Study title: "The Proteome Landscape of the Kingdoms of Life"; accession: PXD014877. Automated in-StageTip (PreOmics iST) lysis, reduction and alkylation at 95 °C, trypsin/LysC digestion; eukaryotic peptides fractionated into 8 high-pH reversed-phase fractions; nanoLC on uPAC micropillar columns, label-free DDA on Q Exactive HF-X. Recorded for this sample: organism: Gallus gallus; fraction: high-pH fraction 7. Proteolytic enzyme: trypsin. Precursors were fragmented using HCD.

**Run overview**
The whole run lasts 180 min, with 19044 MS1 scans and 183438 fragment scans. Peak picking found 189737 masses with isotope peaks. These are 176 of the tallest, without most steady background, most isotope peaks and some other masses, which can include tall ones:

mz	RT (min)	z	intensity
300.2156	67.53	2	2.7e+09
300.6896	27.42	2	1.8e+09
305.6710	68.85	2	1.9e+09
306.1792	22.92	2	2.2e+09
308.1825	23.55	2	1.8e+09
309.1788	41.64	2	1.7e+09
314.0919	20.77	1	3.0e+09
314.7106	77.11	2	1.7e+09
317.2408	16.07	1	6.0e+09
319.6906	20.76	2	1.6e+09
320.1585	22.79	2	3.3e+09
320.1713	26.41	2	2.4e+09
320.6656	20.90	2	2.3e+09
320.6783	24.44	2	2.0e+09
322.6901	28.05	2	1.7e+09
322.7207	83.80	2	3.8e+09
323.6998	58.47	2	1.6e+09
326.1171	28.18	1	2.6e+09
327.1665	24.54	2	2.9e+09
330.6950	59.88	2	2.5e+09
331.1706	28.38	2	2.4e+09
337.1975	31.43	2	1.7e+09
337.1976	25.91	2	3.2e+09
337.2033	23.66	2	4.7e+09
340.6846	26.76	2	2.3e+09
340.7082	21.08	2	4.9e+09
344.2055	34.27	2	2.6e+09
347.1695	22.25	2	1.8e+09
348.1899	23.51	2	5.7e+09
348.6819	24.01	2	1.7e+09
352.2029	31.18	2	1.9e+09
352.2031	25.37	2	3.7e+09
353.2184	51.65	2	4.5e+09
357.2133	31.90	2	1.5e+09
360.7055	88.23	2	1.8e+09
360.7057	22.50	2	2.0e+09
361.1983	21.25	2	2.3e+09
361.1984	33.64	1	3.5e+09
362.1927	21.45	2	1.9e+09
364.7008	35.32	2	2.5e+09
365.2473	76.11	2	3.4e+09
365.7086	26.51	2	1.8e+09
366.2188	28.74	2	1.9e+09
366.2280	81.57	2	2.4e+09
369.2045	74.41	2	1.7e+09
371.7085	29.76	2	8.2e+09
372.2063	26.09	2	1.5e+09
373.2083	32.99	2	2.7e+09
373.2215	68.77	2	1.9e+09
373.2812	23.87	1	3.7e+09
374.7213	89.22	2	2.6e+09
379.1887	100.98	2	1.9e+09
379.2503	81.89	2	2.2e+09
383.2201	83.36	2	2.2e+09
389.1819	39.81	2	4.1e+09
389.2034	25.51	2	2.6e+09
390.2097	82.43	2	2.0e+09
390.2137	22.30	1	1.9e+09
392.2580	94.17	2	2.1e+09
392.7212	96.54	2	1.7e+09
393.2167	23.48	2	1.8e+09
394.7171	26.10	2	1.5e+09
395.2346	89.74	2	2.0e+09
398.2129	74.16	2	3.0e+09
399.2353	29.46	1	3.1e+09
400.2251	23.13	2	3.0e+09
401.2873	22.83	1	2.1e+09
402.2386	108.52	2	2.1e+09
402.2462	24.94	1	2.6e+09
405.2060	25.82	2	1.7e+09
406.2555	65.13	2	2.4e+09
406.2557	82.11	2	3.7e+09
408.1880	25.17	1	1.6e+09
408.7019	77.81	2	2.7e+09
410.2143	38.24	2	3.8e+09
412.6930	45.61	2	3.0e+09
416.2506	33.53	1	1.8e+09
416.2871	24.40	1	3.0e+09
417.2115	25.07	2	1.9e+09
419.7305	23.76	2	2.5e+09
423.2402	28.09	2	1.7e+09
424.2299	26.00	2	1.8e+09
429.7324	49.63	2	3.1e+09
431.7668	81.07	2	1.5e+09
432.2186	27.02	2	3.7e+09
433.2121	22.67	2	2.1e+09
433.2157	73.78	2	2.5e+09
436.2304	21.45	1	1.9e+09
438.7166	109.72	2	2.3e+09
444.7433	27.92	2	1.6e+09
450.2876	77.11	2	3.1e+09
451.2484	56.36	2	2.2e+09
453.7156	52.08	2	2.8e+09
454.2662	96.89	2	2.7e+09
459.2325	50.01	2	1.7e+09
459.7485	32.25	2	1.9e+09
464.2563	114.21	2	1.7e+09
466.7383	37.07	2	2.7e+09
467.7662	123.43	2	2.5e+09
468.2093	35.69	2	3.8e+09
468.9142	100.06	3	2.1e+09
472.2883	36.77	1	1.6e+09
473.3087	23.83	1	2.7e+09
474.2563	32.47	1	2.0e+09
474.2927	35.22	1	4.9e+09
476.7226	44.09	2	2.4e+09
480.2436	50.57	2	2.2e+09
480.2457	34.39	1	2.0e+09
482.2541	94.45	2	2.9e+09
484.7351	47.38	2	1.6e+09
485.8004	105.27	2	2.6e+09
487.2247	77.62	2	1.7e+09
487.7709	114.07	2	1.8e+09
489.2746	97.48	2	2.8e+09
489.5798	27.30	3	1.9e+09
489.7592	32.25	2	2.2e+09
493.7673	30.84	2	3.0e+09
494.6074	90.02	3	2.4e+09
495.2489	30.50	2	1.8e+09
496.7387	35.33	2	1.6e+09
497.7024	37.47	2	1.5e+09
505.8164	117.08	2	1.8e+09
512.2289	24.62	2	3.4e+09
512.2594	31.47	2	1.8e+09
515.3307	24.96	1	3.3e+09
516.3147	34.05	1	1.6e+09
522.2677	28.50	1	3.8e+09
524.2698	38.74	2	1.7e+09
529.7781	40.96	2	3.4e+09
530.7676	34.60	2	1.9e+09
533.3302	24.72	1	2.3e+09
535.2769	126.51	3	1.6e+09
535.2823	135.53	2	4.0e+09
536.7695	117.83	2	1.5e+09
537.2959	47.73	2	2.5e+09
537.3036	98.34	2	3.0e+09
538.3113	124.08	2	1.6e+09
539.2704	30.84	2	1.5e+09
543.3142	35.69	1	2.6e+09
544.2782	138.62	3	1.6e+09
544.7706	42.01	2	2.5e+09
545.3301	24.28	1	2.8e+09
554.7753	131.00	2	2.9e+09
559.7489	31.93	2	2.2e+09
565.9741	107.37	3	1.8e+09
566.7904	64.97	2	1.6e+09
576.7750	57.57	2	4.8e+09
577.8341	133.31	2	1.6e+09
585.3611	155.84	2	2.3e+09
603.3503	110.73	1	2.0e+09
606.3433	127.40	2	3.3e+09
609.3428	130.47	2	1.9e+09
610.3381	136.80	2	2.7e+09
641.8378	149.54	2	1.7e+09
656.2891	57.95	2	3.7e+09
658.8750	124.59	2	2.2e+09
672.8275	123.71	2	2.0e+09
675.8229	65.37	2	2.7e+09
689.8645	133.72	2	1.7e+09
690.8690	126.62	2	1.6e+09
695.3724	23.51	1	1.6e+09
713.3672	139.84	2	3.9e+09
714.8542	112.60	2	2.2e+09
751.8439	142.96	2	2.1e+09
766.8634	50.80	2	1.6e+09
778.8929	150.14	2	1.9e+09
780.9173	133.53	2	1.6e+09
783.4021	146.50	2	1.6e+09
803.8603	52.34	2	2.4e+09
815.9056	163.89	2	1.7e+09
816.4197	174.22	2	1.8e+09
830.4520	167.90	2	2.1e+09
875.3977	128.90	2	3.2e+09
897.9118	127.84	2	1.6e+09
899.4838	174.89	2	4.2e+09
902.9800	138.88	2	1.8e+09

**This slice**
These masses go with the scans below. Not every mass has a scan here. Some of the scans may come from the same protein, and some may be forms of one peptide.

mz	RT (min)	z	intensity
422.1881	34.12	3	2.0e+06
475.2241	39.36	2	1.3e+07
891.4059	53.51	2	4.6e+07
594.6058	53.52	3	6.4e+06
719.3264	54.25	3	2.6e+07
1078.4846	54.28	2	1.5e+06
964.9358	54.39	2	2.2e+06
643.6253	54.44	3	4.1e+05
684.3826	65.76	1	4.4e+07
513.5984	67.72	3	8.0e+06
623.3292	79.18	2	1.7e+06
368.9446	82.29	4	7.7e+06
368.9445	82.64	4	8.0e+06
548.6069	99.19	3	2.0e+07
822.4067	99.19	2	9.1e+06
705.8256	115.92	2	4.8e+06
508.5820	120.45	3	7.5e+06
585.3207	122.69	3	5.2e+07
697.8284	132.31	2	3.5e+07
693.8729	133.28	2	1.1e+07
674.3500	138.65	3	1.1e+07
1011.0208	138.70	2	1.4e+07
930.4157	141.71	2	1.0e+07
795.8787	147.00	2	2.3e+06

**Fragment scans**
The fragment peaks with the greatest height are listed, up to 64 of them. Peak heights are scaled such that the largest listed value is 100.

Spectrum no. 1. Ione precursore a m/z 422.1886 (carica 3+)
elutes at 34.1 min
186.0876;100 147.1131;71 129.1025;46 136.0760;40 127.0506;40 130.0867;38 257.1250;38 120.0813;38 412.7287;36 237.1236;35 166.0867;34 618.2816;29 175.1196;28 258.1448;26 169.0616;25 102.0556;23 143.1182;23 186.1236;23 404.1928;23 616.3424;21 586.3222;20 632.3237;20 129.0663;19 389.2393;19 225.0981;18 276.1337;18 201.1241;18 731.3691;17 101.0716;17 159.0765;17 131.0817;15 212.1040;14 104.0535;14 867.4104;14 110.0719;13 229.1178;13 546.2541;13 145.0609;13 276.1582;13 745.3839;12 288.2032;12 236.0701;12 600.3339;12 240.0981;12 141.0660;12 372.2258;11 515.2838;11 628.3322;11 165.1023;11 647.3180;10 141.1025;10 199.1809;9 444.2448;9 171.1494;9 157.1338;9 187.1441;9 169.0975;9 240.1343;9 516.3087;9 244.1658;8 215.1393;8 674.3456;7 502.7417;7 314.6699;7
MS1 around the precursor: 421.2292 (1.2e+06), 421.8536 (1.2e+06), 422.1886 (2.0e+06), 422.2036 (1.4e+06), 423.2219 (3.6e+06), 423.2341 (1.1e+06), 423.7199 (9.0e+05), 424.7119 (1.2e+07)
Explained peaks: 102.06 -> imm(E), 110.07 -> imm(H), 129.10 -> y_1-H2O, 130.09 -> y_1-NH3, 136.08 -> imm(Y), 145.06 -> a_2, 147.11 -> y_1, 258.14 -> y_2-H2O, 276.16 -> y_2, 389.24 -> y_3, 502.74 -> y_8++, 546.25 -> y_9++, 867.41 -> y_7
Call: GDSHEEGYLEK isolated at M+1
Est. probability: 99%

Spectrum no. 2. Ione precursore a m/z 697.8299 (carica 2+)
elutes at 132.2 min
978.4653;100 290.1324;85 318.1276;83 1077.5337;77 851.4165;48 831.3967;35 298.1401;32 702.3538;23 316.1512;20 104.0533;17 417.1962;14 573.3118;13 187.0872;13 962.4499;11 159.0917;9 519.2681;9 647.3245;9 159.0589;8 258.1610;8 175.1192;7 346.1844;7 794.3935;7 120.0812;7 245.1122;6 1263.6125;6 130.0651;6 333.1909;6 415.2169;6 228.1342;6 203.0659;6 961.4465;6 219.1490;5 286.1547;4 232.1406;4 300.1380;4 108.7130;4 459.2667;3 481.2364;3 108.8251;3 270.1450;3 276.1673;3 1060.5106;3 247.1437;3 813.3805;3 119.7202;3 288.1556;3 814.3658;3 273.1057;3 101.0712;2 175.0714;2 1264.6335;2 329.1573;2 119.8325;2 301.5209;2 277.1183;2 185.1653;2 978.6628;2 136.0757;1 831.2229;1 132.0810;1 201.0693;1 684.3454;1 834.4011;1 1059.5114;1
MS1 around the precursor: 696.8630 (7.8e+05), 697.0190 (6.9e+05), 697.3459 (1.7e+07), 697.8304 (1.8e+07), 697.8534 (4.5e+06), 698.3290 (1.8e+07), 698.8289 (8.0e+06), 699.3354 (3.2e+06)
Explained peaks: 104.05 -> imm(M), 120.08 -> imm(F), 159.09 -> imm(W), 175.12 -> y_1, 219.15 -> internal-VF-CO, 228.13 -> internal-NI, 232.14 -> y_2, 247.14 -> internal-VF, 258.16 -> internal-WV-CO, 277.12 -> internal-FE, 286.15 -> internal-WV, 290.13 -> a_2, 318.13 -> b_2, 329.16 -> y_3-NH3, 346.18 -> y_3, 417.20 -> b_3, 459.27 -> y_4, 573.31 -> y_5, 684.35 -> y_6-H2O, 702.35 -> y_6, 813.38 -> y_7-H2O, 814.37 -> y_7-NH3, 831.40 -> y_7, 961.45 -> y_8-NH3, 978.47 -> y_8, 1060.51 -> y_9-NH3, 1077.53 -> y_9, 1263.61 -> y_10
Call: MWVFEENINGR
Est. probability: 99%
Likely also present: DSIVQGFQWGTR, charge 2, m/z 697.35; its peaks: 203.07 -> b_2, 276.17 -> y_2, 316.15 -> b_3, 333.19 -> y_3, 415.22 -> b_4, 519.27 -> y_4, 647.32 -> y_5, 794.39 -> y_6, 851.42 -> y_7

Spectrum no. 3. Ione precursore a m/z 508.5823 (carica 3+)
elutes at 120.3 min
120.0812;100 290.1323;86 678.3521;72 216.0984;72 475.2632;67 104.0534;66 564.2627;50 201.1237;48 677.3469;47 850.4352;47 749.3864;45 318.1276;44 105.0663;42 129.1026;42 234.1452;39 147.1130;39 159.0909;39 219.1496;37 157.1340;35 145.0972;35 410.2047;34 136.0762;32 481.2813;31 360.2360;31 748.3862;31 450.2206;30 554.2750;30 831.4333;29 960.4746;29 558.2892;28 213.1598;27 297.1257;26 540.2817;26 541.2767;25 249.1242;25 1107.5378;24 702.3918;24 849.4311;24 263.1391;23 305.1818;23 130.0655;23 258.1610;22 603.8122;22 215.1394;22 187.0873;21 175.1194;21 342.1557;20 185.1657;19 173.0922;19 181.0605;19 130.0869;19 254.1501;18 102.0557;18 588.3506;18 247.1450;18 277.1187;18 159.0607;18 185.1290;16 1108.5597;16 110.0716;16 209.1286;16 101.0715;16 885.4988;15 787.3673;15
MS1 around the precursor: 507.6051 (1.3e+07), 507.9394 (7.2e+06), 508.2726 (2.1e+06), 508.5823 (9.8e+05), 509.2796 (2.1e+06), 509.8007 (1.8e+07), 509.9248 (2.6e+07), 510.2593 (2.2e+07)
Against scan 2, the neutral mass is about 129.08 Da heavier. The peaks in common include scan 2's b_2. Moved by the same mass: that scan's y_3 to 475.26 (y_4 here), y_4 to 588.35 (y_5 here), y_5 to 702.39 (y_6 here), y_6 to 831.43 (y_7 here), y_7 to 960.47 (y_8 here).
Explained peaks: 102.06 -> imm(E), 104.05 -> imm(M), 120.08 -> imm(F), 129.10 -> y_1-H2O, 130.09 -> y_1-NH3, 147.11 -> y_1, 159.09 -> imm(W), 290.13 -> a_2, 318.13 -> b_2, 360.24 -> y_3, 475.26 -> y_4, 554.28 -> y_9++, 564.26 -> b_4, 588.35 -> y_5, 603.81 -> y_10++, 702.39 -> y_6, 831.43 -> y_7, 960.47 -> y_8, 1107.54 -> y_9
Call: MWVFEENIN(+0.98)GRK
Est. probability: 99%

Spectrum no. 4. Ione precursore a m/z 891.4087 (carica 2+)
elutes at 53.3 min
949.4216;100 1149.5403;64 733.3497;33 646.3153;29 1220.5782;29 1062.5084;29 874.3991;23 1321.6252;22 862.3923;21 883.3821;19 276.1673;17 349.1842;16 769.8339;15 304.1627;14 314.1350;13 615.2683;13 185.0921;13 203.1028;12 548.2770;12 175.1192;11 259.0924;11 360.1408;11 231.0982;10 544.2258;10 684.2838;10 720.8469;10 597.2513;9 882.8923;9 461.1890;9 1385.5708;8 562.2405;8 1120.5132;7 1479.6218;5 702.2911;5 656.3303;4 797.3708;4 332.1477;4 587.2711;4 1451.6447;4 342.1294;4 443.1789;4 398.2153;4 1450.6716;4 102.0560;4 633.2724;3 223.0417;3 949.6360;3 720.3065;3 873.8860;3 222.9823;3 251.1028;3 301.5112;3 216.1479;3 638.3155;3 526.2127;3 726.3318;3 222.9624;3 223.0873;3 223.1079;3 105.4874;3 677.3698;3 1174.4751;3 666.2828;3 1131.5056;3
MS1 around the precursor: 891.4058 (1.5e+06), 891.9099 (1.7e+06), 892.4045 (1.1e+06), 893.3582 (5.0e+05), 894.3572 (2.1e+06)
Explained peaks: 102.06 -> imm(E), 175.12 -> y_1, 185.09 -> b_2-H2O, 203.10 -> b_2, 231.10 -> internal-TE, 259.09 -> internal-EE, 314.14 -> b_3-H2O, 332.15 -> b_3, 342.13 -> internal-TEE-H2O, 349.18 -> y_3, 360.14 -> internal-TEE, 443.18 -> b_4-H2O, 461.19 -> b_4, 544.23 -> b_5-H2O, 562.24 -> b_5, 615.27 -> b_6-H2O, 633.27 -> b_6, 646.32 -> y_6, 702.29 -> b_7-H2O, 720.31 -> b_7, 733.35 -> y_7, 862.39 -> y_8, 882.89 -> precursor-NH3++, 949.42 -> y_9, 1062.51 -> y_10, 1149.54 -> y_11, 1220.58 -> y_12, 1321.63 -> y_13, 1450.67 -> y_14
Call: TTEETASISESPAESSR
Est. probability: 99%

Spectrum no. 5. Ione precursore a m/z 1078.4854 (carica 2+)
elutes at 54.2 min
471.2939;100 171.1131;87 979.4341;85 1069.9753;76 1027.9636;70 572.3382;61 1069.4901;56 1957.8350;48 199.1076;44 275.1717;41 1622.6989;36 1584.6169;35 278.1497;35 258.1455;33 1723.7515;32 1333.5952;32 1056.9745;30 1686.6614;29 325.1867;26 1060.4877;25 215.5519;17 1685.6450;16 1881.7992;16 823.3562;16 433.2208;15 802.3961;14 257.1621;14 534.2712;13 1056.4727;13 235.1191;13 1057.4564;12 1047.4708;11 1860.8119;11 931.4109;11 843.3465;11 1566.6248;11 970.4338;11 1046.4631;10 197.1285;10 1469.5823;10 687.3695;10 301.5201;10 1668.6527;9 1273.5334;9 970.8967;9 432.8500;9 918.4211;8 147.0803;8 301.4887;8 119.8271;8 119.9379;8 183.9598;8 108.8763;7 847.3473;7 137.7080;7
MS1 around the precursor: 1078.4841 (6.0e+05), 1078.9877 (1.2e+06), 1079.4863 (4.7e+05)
Explained peaks: 171.11 -> a_2, 197.13 -> internal-PV, 199.11 -> b_2, 235.12 -> internal-PH, 257.16 -> y_2-H2O, 258.15 -> y_2-NH3, 275.17 -> y_2, 278.15 -> b_3-H2O, 325.19 -> internal-PVQ, 433.22 -> b_4, 471.29 -> y_4, 534.27 -> b_5, 572.34 -> y_5, 687.37 -> y_6, 802.40 -> y_7, 823.36 -> b_8, 843.35 -> b_16++, 970.43 -> y_18-H2O++, 979.43 -> y_18++, 1027.96 -> y_19++, 1046.46 -> y_9, 1047.47 -> y_9 13C, 1069.49 -> precursor-H2O++, 1069.98 -> precursor-NH3++, 1333.60 -> y_12, 1469.58 -> b_14, 1566.62 -> b_15-H2O, 1584.62 -> b_15, 1622.70 -> y_15, 1723.75 -> y_16, 1860.81 -> y_17, 1881.80 -> b_18, 1957.84 -> y_18
Call: TPPHTSSDSSLEDDDTPVQK
Est. probability: 99%

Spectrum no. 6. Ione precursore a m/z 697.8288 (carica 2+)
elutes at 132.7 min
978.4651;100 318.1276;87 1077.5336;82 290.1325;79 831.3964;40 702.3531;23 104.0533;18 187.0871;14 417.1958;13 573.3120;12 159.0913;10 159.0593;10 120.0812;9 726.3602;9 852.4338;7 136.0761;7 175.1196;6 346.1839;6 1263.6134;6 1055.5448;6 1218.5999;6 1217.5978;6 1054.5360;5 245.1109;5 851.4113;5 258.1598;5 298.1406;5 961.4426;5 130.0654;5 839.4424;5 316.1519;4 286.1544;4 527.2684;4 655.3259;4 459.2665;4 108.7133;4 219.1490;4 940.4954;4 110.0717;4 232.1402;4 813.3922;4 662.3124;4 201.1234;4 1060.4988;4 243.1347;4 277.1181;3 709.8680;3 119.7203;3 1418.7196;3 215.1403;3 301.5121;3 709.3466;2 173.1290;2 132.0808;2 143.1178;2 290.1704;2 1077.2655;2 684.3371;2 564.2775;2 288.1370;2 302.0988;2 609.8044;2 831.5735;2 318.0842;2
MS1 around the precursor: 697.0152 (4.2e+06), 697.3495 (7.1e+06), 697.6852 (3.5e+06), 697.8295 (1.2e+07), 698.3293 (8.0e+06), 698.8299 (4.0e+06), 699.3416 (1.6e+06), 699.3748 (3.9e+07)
The same precursor as scan 2. Recurring here: scan 2's y_3, y_4, y_5, y_6, y_7, y_8, y_9 and y_10.
Explained peaks: 104.05 -> imm(M), 120.08 -> imm(F), 159.09 -> imm(W), 175.12 -> y_1, 232.14 -> y_2, 258.16 -> internal-WV-CO, 277.12 -> internal-FE, 286.15 -> internal-WV, 290.13 -> a_2, 318.13 -> b_2, 346.18 -> y_3, 417.20 -> b_3, 459.27 -> y_4, 573.31 -> y_5, 684.34 -> y_6-H2O, 702.35 -> y_6, 813.39 -> y_7-H2O, 831.40 -> y_7, 961.44 -> y_8-NH3, 978.47 -> y_8, 1060.50 -> y_9-NH3, 1077.53 -> y_9, 1263.61 -> y_10
Call: MWVFEENINGR
Est. probability: 99%

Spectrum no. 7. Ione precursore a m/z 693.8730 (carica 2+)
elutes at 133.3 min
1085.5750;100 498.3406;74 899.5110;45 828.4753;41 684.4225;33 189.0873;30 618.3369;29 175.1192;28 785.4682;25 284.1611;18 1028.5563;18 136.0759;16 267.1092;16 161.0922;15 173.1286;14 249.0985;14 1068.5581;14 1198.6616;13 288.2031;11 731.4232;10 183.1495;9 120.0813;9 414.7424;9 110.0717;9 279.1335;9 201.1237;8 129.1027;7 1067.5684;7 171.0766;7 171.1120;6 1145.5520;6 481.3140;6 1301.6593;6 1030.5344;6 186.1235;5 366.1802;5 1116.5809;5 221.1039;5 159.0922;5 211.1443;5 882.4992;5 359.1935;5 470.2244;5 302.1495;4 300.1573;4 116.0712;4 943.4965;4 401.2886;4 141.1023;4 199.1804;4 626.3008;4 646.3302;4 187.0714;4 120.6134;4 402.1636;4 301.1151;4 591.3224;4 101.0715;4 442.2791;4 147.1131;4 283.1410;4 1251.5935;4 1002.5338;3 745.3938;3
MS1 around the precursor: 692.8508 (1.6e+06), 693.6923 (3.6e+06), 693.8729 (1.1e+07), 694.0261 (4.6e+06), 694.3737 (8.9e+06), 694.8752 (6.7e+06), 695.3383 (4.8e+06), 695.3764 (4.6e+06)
Explained peaks: 159.09 -> imm(W), 161.09 -> a_2, 171.08 -> b_2-H2O, 171.11 -> internal-IG, 173.13 -> internal-SI-CO, 175.12 -> y_1, 183.15 -> internal-PI-CO, 187.07 -> internal-GE, 189.09 -> b_2, 201.12 -> internal-SI, 211.14 -> internal-PI, 284.16 -> b_3-H2O, 288.20 -> y_2, 300.16 -> internal-IGE, 301.12 -> internal-GEN, 359.19 -> b_4, 401.29 -> y_3, 402.16 -> internal-GENT, 470.22 -> b_5-H2O, 481.31 -> y_4-NH3, 498.34 -> y_4, 591.32 -> y_10-NH3++, 684.42 -> y_5, 785.47 -> y_6, 899.51 -> y_7, 1028.56 -> y_8, 1067.57 -> y_9-H2O, 1068.56 -> y_9-NH3, 1085.58 -> y_9, 1198.66 -> y_10
Call: TSIGENTWPIIR
Est. probability: 99%

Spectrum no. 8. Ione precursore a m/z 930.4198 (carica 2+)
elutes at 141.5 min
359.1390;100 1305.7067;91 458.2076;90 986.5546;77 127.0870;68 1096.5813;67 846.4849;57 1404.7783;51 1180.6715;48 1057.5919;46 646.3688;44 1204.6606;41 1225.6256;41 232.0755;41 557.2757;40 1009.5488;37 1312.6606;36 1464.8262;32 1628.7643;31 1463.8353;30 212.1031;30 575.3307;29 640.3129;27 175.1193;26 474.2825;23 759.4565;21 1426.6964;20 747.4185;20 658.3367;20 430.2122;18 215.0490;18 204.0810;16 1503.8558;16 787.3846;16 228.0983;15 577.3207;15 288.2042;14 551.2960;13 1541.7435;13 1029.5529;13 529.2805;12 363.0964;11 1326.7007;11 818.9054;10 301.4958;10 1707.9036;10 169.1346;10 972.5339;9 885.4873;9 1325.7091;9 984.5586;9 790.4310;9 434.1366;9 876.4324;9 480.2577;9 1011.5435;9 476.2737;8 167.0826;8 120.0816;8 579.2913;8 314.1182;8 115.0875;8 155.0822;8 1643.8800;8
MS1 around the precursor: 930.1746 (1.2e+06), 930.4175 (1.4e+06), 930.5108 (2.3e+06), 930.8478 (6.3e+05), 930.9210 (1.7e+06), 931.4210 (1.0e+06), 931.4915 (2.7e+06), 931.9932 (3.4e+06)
Explained peaks: 175.12 -> y_1, 204.08 -> a_2, 232.08 -> b_2, 288.20 -> y_2, 363.10 -> internal-C(+57.02)SD, 434.14 -> b_4, 474.28 -> y_3, 575.33 -> y_4, 646.37 -> y_5, 759.46 -> y_6, 846.48 -> y_7, 1009.55 -> y_8, 1096.58 -> y_9, 1225.63 -> y_10, 1312.66 -> y_11, 1426.70 -> y_12, 1628.76 -> y_14
Call: AC(+57.02)SDNSESYSLATWIR
Est. probability: 99%

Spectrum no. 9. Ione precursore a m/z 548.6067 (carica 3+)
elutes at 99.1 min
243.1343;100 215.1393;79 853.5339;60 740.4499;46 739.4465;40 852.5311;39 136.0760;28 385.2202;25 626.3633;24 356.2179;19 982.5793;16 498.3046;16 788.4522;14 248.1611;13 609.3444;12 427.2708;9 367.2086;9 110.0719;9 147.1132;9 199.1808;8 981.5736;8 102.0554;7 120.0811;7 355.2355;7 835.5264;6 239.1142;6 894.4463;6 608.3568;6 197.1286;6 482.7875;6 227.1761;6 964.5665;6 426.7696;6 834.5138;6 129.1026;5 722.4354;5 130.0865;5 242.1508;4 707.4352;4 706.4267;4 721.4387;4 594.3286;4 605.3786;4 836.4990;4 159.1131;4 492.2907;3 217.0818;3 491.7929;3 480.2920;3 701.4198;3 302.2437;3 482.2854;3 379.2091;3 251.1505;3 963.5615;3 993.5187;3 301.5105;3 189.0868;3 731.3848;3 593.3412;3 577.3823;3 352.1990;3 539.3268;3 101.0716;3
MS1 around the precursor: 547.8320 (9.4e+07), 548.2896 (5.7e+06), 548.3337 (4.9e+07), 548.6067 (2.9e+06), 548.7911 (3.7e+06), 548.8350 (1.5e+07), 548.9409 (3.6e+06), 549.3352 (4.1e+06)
Explained peaks: 102.06 -> imm(E), 110.07 -> imm(H), 120.08 -> imm(F), 129.10 -> y_1-H2O, 130.09 -> y_1-NH3, 136.08 -> imm(Y), 147.11 -> y_1, 159.11 -> y_3++, 594.33 -> y_5, 731.38 -> y_6, 894.45 -> y_7, 993.52 -> y_8
Call: VSESFTVYHYNGLK
Est. probability: 80%
Other contenders: something else (20%)

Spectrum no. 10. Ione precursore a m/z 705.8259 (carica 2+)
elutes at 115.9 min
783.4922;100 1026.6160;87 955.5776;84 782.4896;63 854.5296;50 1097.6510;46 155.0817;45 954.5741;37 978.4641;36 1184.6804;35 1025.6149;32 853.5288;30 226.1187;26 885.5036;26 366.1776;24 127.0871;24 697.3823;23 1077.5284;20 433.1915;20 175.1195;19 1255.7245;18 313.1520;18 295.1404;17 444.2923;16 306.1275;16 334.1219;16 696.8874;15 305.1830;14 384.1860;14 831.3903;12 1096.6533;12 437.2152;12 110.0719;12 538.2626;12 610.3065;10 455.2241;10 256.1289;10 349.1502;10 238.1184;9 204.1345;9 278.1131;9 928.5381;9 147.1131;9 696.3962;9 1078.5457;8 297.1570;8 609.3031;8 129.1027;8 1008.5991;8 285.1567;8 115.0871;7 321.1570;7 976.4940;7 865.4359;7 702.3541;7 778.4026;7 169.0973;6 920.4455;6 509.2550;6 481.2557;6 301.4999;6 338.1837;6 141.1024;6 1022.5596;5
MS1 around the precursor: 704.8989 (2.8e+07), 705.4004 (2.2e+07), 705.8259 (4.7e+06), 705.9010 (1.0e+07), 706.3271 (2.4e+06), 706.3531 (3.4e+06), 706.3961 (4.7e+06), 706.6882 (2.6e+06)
Compared with scan 2, the neutral mass is about 15.99 Da heavier. Recurring here: that scan's y_1, y_6, y_7, y_8 and y_9. Shifted by that mass: that scan's b_2 to 334.12, b_3 to 433.19.
Explained peaks: 175.12 -> y_1, 306.13 -> a_2, 334.12 -> b_2, 433.19 -> b_3, 702.35 -> y_6, 831.39 -> y_7, 978.46 -> y_8, 1077.53 -> y_9
Call: M(+15.99)WVFEENINGR
Est. probability: 90%

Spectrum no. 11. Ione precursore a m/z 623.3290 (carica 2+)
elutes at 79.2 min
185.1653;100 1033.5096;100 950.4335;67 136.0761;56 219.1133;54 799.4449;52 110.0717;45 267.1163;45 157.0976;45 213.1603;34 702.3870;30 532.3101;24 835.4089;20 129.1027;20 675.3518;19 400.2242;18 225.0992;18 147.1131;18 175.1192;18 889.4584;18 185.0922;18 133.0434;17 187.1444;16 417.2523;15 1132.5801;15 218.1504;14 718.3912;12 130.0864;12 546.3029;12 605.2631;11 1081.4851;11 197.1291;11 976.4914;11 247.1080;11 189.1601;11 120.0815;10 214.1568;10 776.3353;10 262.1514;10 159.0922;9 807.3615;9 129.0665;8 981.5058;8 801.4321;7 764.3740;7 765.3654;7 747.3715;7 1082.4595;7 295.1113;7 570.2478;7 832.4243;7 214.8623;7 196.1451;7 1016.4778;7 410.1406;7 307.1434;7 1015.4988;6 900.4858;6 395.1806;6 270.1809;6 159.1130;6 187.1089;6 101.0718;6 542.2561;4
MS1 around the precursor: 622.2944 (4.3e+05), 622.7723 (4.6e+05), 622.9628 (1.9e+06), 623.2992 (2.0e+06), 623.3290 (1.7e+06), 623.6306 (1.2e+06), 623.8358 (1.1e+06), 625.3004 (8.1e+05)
Explained peaks: 129.10 -> y_1-H2O, 130.09 -> y_1-NH3, 147.11 -> y_1, 159.09 -> imm(W), 185.17 -> a_2, 213.16 -> b_2, 218.15 -> y_2, 270.18 -> b_3, 532.31 -> y_6, 718.39 -> y_7, 832.42 -> y_8, 889.46 -> y_9, 976.49 -> y_10, 1015.50 -> y_11-H2O, 1016.48 -> y_11-NH3, 1033.51 -> y_11, 1132.58 -> y_12
Call: IVGSGNWGSAVAK
Est. probability: 90%

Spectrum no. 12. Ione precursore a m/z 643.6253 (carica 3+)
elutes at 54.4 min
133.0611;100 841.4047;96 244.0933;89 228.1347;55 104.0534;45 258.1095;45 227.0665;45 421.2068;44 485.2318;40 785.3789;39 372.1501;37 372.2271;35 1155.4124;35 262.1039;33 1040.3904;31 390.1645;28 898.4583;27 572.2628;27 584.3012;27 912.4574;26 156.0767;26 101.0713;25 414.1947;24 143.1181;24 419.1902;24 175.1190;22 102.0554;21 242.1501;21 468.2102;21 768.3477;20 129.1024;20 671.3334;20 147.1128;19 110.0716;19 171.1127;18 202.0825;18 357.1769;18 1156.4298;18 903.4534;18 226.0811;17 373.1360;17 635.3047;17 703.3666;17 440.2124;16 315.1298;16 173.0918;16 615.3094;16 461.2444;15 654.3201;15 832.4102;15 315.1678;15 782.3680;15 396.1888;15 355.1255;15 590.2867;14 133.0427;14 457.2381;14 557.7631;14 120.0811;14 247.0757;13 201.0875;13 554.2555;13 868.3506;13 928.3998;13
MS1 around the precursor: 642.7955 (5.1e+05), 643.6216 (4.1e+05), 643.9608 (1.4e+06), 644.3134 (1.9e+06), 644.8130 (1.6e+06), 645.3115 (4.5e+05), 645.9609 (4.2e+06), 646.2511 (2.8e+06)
Explained peaks: 101.07 -> a_1, 102.06 -> imm(E), 129.10 -> y_1-H2O, 133.04 -> imm(C(cam)), 147.11 -> y_1, 315.13 -> b_3, 372.23 -> y_4, 396.19 -> b_4-H2O, 414.19 -> b_4, 421.21 -> y_8++, 615.31 -> y_6, 841.40 -> y_8
Call: QADVPSTC(+57.02)SAAPENEPAGK
Est. probability: 85%
Other contenders: QDAVPSTC(+57.02)SAAPENEPAGK (5%)
The peaks leave doubt about the order of one residue pair.

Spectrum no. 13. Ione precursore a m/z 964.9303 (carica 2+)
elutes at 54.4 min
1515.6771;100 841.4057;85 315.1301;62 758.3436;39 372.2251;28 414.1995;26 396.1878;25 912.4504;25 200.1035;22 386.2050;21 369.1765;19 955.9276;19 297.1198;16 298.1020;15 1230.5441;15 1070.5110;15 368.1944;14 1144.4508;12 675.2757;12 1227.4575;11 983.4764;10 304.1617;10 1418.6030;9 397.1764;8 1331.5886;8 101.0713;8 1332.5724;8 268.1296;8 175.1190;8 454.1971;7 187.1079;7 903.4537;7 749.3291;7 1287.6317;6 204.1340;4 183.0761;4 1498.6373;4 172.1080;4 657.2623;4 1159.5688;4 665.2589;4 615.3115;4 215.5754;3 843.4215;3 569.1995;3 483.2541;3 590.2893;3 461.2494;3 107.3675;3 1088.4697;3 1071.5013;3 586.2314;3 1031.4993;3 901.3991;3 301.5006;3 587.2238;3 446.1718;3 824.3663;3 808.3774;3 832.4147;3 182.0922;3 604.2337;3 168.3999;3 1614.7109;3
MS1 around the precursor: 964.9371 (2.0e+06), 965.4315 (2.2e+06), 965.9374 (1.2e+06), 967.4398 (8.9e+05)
Same neutral mass as scan 12, at another charge and at about the same time. Recurring here: scan 12's b_3, b_4, y_4, y_6 and y_8.
Explained peaks: 101.07 -> a_1, 172.11 -> a_2, 182.09 -> b_2-H2O, 183.08 -> b_2-NH3, 187.11 -> y_2-NH3, 200.10 -> b_2, 204.13 -> y_2, 297.12 -> b_3-H2O, 298.10 -> b_3-NH3, 315.13 -> b_3, 369.18 -> internal-AAPE, 372.23 -> y_4, 386.21 -> a_4, 396.19 -> b_4-H2O, 397.18 -> b_4-NH3, 414.20 -> b_4, 446.17 -> internal-PSTC(+57.02), 483.25 -> y_5-H2O, 615.31 -> y_6, 758.34 -> y_15++, 841.41 -> y_8, 912.45 -> y_9, 955.93 -> precursor-H2O++, 983.48 -> y_10, 1070.51 -> y_11, 1088.47 -> b_11, 1230.54 -> y_12, 1331.59 -> y_13, 1498.64 -> y_15-NH3, 1515.68 -> y_15
Call: QADVPSTC(+57.02)SAAPENEPAGK
Est. probability: 90%

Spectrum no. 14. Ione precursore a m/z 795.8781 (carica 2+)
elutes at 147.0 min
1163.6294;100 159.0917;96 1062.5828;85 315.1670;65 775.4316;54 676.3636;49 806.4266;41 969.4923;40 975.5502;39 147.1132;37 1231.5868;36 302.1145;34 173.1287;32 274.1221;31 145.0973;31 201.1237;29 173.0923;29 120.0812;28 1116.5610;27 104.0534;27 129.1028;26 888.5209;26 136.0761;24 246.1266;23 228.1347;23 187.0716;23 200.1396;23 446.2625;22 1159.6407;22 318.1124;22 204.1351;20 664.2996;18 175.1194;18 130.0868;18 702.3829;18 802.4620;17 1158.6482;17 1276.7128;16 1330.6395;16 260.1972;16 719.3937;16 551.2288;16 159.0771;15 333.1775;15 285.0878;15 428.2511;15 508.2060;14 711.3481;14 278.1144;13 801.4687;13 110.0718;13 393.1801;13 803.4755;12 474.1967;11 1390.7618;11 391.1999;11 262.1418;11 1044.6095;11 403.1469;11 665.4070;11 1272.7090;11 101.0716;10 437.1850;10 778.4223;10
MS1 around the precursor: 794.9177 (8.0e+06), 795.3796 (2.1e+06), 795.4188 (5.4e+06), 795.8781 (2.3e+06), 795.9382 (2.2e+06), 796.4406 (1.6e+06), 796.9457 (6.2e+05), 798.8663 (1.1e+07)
Explained peaks: 120.08 -> imm(F), 129.10 -> y_1-H2O, 130.09 -> y_1-NH3, 136.08 -> imm(Y), 145.10 -> a_2, 147.11 -> y_1, 159.09 -> imm(W), 173.09 -> b_2, 204.14 -> y_2, 315.17 -> y_3-H2O, 333.18 -> y_3, 428.25 -> y_4-H2O, 446.26 -> y_4, 474.20 -> b_4, 719.39 -> y_7, 806.43 -> y_8, 969.49 -> y_9, 1116.56 -> y_10, 1231.59 -> y_11
Call: TAWDFYSSSVLEGK isolated at M+1
Est. probability: 99%

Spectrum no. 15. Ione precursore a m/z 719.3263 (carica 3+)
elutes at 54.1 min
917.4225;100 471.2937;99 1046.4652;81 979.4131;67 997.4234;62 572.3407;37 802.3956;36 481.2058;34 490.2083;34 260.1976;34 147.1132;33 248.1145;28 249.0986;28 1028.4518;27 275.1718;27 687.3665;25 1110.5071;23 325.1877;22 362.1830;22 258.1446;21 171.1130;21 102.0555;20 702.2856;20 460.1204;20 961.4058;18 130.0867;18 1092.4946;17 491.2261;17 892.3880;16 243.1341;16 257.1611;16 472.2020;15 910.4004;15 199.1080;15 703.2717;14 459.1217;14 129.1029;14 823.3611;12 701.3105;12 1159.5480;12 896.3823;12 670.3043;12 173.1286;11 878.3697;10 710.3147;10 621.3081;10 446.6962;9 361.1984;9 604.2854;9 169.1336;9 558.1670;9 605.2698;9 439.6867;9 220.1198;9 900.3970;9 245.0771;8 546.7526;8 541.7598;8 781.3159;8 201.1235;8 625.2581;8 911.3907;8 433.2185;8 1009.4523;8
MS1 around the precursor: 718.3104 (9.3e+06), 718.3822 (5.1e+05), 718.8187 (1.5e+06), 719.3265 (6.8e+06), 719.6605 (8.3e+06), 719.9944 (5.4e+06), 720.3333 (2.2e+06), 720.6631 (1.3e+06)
Same neutral mass as scan 5, in a different charge state and at about the same time. Recurring here: scan 5's b_4, b_8, y_2, y_4, y_5, y_6, y_7 and y_9.
Explained peaks: 102.06 -> imm(E), 129.10 -> y_1-H2O, 130.09 -> y_1-NH3, 147.11 -> y_1, 171.11 -> a_2, 173.13 -> internal-SL-CO, 199.11 -> b_2, 201.12 -> internal-SL, 243.13 -> internal-LE, 245.08 -> internal-ED, 257.16 -> y_2-H2O, 258.14 -> y_2-NH3, 275.17 -> y_2, 325.19 -> internal-PVQ, 433.22 -> b_4, 446.70 -> b_9-H2O++, 471.29 -> y_4, 490.21 -> b_10-H2O++, 546.75 -> b_11-H2O++, 572.34 -> y_5, 625.26 -> internal-PHTSSD, 687.37 -> y_6, 802.40 -> y_7, 823.36 -> b_8, 892.39 -> b_9-H2O, 900.40 -> y_8-NH3, 917.42 -> y_8, 979.41 -> b_10-H2O, 997.42 -> b_10, 1028.45 -> y_9-H2O, 1046.47 -> y_9, 1092.49 -> b_11-H2O, 1110.51 -> b_11, 1159.55 -> y_10
Call: TPPHTSSDSSLEDDDTPVQK
Est. probability: 99%

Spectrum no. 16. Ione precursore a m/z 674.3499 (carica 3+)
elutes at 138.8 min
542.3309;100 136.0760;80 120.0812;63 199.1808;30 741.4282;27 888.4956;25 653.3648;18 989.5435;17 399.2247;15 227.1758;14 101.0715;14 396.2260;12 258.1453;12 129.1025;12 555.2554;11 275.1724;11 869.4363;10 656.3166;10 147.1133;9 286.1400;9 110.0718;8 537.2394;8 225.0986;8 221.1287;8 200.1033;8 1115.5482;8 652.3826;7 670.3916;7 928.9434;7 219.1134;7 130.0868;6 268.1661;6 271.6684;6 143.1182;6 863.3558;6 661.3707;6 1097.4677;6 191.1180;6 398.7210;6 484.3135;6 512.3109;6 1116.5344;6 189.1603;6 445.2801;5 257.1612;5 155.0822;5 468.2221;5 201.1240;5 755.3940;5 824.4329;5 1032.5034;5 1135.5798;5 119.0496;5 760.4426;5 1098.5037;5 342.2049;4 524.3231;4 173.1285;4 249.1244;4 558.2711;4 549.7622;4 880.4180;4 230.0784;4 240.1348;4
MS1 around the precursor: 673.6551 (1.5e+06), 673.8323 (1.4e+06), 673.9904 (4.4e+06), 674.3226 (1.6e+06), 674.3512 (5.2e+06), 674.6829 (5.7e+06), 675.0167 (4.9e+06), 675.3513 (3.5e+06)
Explained peaks: 101.07 -> imm(Q), 120.08 -> imm(F), 129.10 -> y_1-H2O, 130.09 -> y_1-NH3, 136.08 -> imm(Y), 147.11 -> y_1, 155.08 -> internal-PG, 191.12 -> internal-FA-CO, 199.18 -> a_2, 200.10 -> internal-AQ, 219.11 -> internal-FA, 221.13 -> internal-TF-CO, 227.18 -> b_2, 230.08 -> internal-DN, 249.12 -> internal-TF, 257.16 -> y_2-H2O, 258.15 -> y_2-NH3, 268.17 -> internal-PGI, 271.67 -> y_5++, 275.17 -> y_2, 286.14 -> internal-LDG, 342.20 -> b_3, 396.23 -> internal-QPGI, 399.22 -> b_4, 445.28 -> y_4, 484.31 -> a_5, 512.31 -> b_5, 542.33 -> y_5, 653.36 -> y_6-NH3, 670.39 -> y_6, 741.43 -> y_7, 755.39 -> b_7, 869.44 -> b_8, 888.50 -> y_8, 989.54 -> y_9, 1032.50 -> b_9, 1115.55 -> b_10-H2O, 1135.58 -> y_10-NH3
Call: LLDGIQDNYTFAQPGIQK
Est. probability: 99%

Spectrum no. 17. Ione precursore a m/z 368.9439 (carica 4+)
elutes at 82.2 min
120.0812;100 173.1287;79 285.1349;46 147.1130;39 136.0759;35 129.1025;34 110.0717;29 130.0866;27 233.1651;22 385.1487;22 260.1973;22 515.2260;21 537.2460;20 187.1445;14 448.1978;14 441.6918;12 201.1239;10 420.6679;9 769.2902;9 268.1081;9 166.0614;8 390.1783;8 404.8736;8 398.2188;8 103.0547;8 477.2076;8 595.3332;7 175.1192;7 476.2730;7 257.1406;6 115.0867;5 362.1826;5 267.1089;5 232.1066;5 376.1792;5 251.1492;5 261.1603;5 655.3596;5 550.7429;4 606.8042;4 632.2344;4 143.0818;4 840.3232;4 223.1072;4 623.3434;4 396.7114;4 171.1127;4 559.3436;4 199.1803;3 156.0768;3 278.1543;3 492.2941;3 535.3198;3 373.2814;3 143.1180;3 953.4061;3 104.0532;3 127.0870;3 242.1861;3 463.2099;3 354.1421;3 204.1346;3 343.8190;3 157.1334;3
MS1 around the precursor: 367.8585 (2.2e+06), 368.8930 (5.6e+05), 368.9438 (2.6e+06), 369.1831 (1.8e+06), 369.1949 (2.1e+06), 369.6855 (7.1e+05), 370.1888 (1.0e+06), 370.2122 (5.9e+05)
Explained peaks: 110.07 -> imm(H), 120.08 -> imm(F), 129.10 -> y_1-H2O, 130.09 -> y_1-NH3, 136.08 -> imm(Y), 147.11 -> y_1, 187.14 -> y_3++, 233.17 -> a_2, 242.19 -> y_2-H2O, 251.15 -> internal-IH, 260.20 -> y_2, 261.16 -> b_2, 267.11 -> internal-HE, 343.82 -> b_8+++, 354.14 -> internal-HES, 373.28 -> y_3, 376.18 -> b_6++, 398.22 -> b_3, 404.87 -> y_10+++, 515.23 -> b_8++, 550.74 -> b_9++, 559.34 -> y_5, 606.80 -> y_10++
Call: FIHESHYDALLK
Est. probability: 99%

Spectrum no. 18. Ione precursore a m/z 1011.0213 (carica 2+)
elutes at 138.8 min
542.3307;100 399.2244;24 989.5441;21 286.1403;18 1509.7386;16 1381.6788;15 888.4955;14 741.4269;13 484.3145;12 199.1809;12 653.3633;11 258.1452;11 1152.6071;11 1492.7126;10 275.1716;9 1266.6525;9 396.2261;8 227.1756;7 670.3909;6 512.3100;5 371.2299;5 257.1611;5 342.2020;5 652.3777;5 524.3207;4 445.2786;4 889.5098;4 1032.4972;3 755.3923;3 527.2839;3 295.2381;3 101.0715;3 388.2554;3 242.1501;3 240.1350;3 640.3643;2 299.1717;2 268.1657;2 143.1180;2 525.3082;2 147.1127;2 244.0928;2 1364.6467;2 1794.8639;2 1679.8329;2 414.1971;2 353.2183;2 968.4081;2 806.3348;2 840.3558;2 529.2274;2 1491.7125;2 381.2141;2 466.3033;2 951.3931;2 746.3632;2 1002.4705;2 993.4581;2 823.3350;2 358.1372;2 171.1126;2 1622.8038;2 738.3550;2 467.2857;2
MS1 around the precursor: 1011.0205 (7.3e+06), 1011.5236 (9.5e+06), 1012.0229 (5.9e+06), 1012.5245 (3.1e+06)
The same neutral mass as scan 16, at another charge and at about the same time. Shared peaks include that scan's y_1, y_2, y_4, y_5, y_6, y_7, y_8 and y_9.
Explained peaks: 101.07 -> imm(Q), 143.12 -> internal-GI-CO, 147.11 -> y_1, 171.11 -> internal-GI, 199.18 -> a_2, 227.18 -> b_2, 242.15 -> internal-IQ, 244.09 -> internal-QD, 257.16 -> y_2-H2O, 258.15 -> y_2-NH3, 268.17 -> internal-PGI, 275.17 -> y_2, 286.14 -> internal-LDG, 299.17 -> internal-GIQ, 342.20 -> b_3, 358.14 -> internal-QDN, 371.23 -> y_3-NH3, 381.21 -> b_4-H2O, 388.26 -> y_3, 396.23 -> internal-QPGI, 399.22 -> b_4, 414.20 -> internal-DGIQ, 445.28 -> y_4, 484.31 -> a_5, 512.31 -> b_5, 525.31 -> y_5-NH3, 542.33 -> y_5, 640.36 -> b_6, 653.36 -> y_6-NH3, 670.39 -> y_6, 741.43 -> y_7, 746.36 -> y_13-H2O++, 755.39 -> b_7, 888.50 -> y_8, 989.54 -> y_9, 1032.50 -> b_9, 1152.61 -> y_10, 1266.65 -> y_11, 1364.65 -> y_12-NH3, 1381.68 -> y_12, 1491.71 -> y_13-H2O, 1492.71 -> y_13-NH3, 1509.74 -> y_13, 1622.80 -> y_14, 1679.83 -> y_15, 1794.86 -> y_16
Call: LLDGIQDNYTFAQPGIQK
Est. probability: 99%

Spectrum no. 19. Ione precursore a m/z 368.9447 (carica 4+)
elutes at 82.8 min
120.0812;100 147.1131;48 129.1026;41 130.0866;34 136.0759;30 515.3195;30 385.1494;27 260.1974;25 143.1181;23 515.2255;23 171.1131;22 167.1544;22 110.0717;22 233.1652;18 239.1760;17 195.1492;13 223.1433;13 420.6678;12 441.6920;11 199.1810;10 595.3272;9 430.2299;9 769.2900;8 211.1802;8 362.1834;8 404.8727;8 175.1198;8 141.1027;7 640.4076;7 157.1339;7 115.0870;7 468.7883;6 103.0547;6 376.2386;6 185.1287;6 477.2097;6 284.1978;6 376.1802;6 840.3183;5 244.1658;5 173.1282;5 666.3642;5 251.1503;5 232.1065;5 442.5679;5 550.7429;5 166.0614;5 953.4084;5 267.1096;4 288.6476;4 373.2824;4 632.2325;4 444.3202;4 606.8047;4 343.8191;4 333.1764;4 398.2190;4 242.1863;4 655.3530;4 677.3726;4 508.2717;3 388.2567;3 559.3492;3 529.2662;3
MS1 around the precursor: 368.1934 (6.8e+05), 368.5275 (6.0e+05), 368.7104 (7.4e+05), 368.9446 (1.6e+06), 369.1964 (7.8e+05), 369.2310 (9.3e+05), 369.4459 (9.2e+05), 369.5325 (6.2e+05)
Same precursor as scan 17. Recurring here: that scan's b_8+++, b_9++, y_1, y_2, y_3, y_5, y_10++ and y_10+++.
Explained peaks: 110.07 -> imm(H), 120.08 -> imm(F), 129.10 -> y_1-H2O, 130.09 -> y_1-NH3, 136.08 -> imm(Y), 147.11 -> y_1, 157.13 -> internal-AL-CO, 185.13 -> internal-AL, 233.17 -> a_2, 242.19 -> y_2-H2O, 251.15 -> internal-IH, 260.20 -> y_2, 267.11 -> internal-HE, 343.82 -> b_8+++, 373.28 -> y_3, 376.18 -> b_6++, 398.22 -> b_3, 404.87 -> y_10+++, 442.57 -> y_11+++, 444.32 -> y_4, 515.23 -> b_8++, 529.27 -> y_9-H2O++, 550.74 -> b_9++, 559.35 -> y_5, 606.80 -> y_10++
Call: FIHESHYDALLK
Est. probability: 99%

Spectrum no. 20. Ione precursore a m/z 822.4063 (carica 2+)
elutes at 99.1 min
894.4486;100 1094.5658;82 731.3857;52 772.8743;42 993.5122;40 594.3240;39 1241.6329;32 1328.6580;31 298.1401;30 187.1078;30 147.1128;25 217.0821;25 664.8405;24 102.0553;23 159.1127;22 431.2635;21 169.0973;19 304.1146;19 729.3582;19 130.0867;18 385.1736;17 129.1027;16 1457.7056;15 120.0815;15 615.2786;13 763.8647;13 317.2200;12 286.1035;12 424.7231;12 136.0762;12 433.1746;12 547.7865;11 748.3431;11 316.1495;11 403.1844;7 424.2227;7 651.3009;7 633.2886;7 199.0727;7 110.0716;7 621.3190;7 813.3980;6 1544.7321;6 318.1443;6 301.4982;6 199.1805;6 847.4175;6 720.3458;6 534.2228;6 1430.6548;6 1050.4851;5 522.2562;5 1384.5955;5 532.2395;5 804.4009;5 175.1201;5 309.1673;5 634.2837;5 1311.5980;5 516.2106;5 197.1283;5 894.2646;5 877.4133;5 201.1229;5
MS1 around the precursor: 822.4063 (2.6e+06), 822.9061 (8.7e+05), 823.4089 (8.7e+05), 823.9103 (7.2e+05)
Explained peaks: 102.06 -> imm(E), 110.07 -> imm(H), 120.08 -> imm(F), 129.10 -> y_1-H2O, 130.09 -> y_1-NH3, 136.08 -> imm(Y), 147.11 -> y_1, 159.11 -> a_2, 169.10 -> b_2-H2O, 187.11 -> b_2, 199.07 -> internal-SE-H2O, 201.12 -> internal-TV, 217.08 -> internal-SE, 286.10 -> internal-SES-H2O, 298.14 -> b_3-H2O, 304.11 -> internal-SES, 316.15 -> b_3, 317.22 -> y_3, 385.17 -> b_4-H2O, 403.18 -> b_4, 431.26 -> y_4, 532.24 -> b_5-H2O, 547.79 -> y_9++, 594.32 -> y_5, 621.32 -> y_10++, 633.29 -> b_6-H2O, 651.30 -> b_6, 664.84 -> y_11++, 720.35 -> y_12-H2O++, 729.36 -> y_12++, 731.39 -> y_6, 763.86 -> y_13-H2O++, 772.87 -> y_13++, 813.40 -> precursor-H2O++, 877.41 -> y_7-NH3, 894.45 -> y_7, 993.51 -> y_8, 1050.49 -> b_9, 1094.57 -> y_9, 1241.63 -> y_10, 1328.66 -> y_11, 1457.71 -> y_12, 1544.73 -> y_13
Call: VSESFTVYHYNGLK
Est. probability: 99%

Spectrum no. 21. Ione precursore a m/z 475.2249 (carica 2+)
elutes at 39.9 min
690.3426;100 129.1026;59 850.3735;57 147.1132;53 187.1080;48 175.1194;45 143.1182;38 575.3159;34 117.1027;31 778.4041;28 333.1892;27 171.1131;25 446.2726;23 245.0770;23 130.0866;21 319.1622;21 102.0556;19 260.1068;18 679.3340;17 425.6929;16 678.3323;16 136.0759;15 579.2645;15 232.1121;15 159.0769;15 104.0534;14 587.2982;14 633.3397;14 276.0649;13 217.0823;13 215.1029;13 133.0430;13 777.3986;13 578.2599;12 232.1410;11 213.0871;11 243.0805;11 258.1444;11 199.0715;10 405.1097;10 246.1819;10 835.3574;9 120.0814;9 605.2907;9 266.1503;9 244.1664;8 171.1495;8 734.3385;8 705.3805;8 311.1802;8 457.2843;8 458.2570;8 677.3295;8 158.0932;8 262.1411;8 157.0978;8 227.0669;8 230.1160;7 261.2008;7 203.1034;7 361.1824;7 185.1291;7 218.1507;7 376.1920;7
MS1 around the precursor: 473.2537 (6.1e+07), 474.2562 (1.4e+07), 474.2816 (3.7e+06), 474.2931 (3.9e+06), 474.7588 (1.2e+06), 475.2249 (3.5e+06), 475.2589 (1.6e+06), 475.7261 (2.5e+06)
Explained peaks: 102.06 -> imm(E), 133.04 -> imm(C(cam)), 158.09 -> y_1-NH3, 175.12 -> y_1, 232.11 -> a_2, 232.14 -> y_2, 260.11 -> b_2, 333.19 -> y_3, 405.11 -> internal-C(+57.02)DE, 425.69 -> y_7++, 446.27 -> y_4, 575.32 -> y_5, 690.34 -> y_6, 850.37 -> y_7
Call: VC(+57.02)DEITGR
Est. probability: 99%

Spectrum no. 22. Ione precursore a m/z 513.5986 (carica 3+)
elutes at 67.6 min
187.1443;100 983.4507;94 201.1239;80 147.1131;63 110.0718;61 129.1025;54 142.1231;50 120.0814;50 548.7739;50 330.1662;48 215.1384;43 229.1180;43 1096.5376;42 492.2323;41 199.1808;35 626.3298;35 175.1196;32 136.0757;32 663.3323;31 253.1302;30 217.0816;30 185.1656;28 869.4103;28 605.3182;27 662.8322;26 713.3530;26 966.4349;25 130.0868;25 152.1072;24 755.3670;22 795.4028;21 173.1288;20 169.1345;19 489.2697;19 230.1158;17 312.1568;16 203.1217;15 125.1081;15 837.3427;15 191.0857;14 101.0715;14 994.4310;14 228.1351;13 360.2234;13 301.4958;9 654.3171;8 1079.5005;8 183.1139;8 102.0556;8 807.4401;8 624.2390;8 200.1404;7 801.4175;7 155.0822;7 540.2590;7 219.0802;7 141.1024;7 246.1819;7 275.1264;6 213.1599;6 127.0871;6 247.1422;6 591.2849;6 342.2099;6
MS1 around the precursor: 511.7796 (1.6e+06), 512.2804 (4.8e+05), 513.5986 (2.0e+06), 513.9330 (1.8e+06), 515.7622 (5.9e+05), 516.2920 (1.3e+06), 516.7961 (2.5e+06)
Explained peaks: 102.06 -> imm(E), 110.07 -> imm(H), 129.10 -> y_1-H2O, 130.09 -> y_1-NH3, 147.11 -> y_1, 187.14 -> a_2, 200.14 -> internal-IN-CO, 201.12 -> internal-DI-CO, 215.14 -> b_2, 217.08 -> internal-TD, 228.14 -> internal-IN, 229.12 -> internal-DI, 246.18 -> y_2, 312.16 -> b_3-H2O, 330.17 -> b_3, 360.22 -> y_3, 489.27 -> y_4, 492.23 -> y_8++, 540.26 -> y_9-NH3++, 548.77 -> y_9++, 605.32 -> y_10++, 626.33 -> y_5, 654.32 -> y_11-NH3++, 662.83 -> y_11++, 663.33 -> y_11++ 13C, 713.35 -> y_12++, 755.37 -> y_6, 869.41 -> y_7, 966.43 -> y_8-NH3, 983.45 -> y_8, 1079.50 -> y_9-NH3, 1096.54 -> y_9
Call: LTDIINNEHENVK
Est. probability: 99%

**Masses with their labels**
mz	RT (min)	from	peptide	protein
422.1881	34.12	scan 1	GDSHEEGYLEK isolated at M+1	BCORL1
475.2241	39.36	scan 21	VC(+57.02)DEITGR	GPD1L
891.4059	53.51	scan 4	TTEETASISESPAESSR	FAM188A
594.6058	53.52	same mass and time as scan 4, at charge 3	TTEETASISESPAESSR	FAM188A
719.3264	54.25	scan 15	TPPHTSSDSSLEDDDTPVQK	RAB33A
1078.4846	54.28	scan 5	TPPHTSSDSSLEDDDTPVQK	RAB33A
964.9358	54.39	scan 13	QADVPSTC(+57.02)SAAPENEPAGK	BCORL1
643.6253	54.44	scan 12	QADVPSTC(+57.02)SAAPENEPAGK	BCORL1
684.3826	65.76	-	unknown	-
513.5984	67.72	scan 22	LTDIINNEHENVK	GPD1L
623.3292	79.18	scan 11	IVGSGNWGSAVAK	GPD1L
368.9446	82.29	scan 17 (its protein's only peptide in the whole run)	FIHESHYDALLK	TMEM53 (rests on one peptide)
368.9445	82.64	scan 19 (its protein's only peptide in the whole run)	FIHESHYDALLK	TMEM53 (rests on one peptide)
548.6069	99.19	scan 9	VSESFTVYHYNGLK (uncertain)	FAM188A, if the peptide is right
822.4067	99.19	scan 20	VSESFTVYHYNGLK	FAM188A
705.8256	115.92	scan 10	M(+15.99)WVFEENINGR	GPD1L
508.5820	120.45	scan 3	MWVFEENIN(+0.98)GRK	GPD1L
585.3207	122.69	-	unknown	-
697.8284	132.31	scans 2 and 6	MWVFEENINGR	GPD1L
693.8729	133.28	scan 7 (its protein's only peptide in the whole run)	TSIGENTWPIIR	SRR (rests on one peptide)
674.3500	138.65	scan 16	LLDGIQDNYTFAQPGIQK	TBC1D22B
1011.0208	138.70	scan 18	LLDGIQDNYTFAQPGIQK	TBC1D22B
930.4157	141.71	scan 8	AC(+57.02)SDNSESYSLATWIR	FAM188A
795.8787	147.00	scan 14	TAWDFYSSSVLEGK isolated at M+1	BCORL1

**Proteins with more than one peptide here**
- Scans 1, 12, 13 and 14: 3 peptides of BCL6 corepressor like 1 (BCORL1, A0A8V0YX52). These scans cover residues 151-169, 967-977 and 1406-1419 of its 1559 residues.
- Scans 2, 3, 6, 10, 11, 21 and 22: 5 peptides of Glycerol-3-phosphate dehydrogenase [NAD(+)] (GPD1L, F1P0W8). These scans cover residues 12-24, 42-66 and 105-112 of its 353 residues.
- Scans 4, 8 and 20: 3 peptides of Ubiquitin carboxyl-terminal hydrolase MINDY (FAM188A, A0A8V0XPT6). These scans cover residues 96-111, 114-130 and 375-388 of its 444 residues. Scan 9 may belong here too.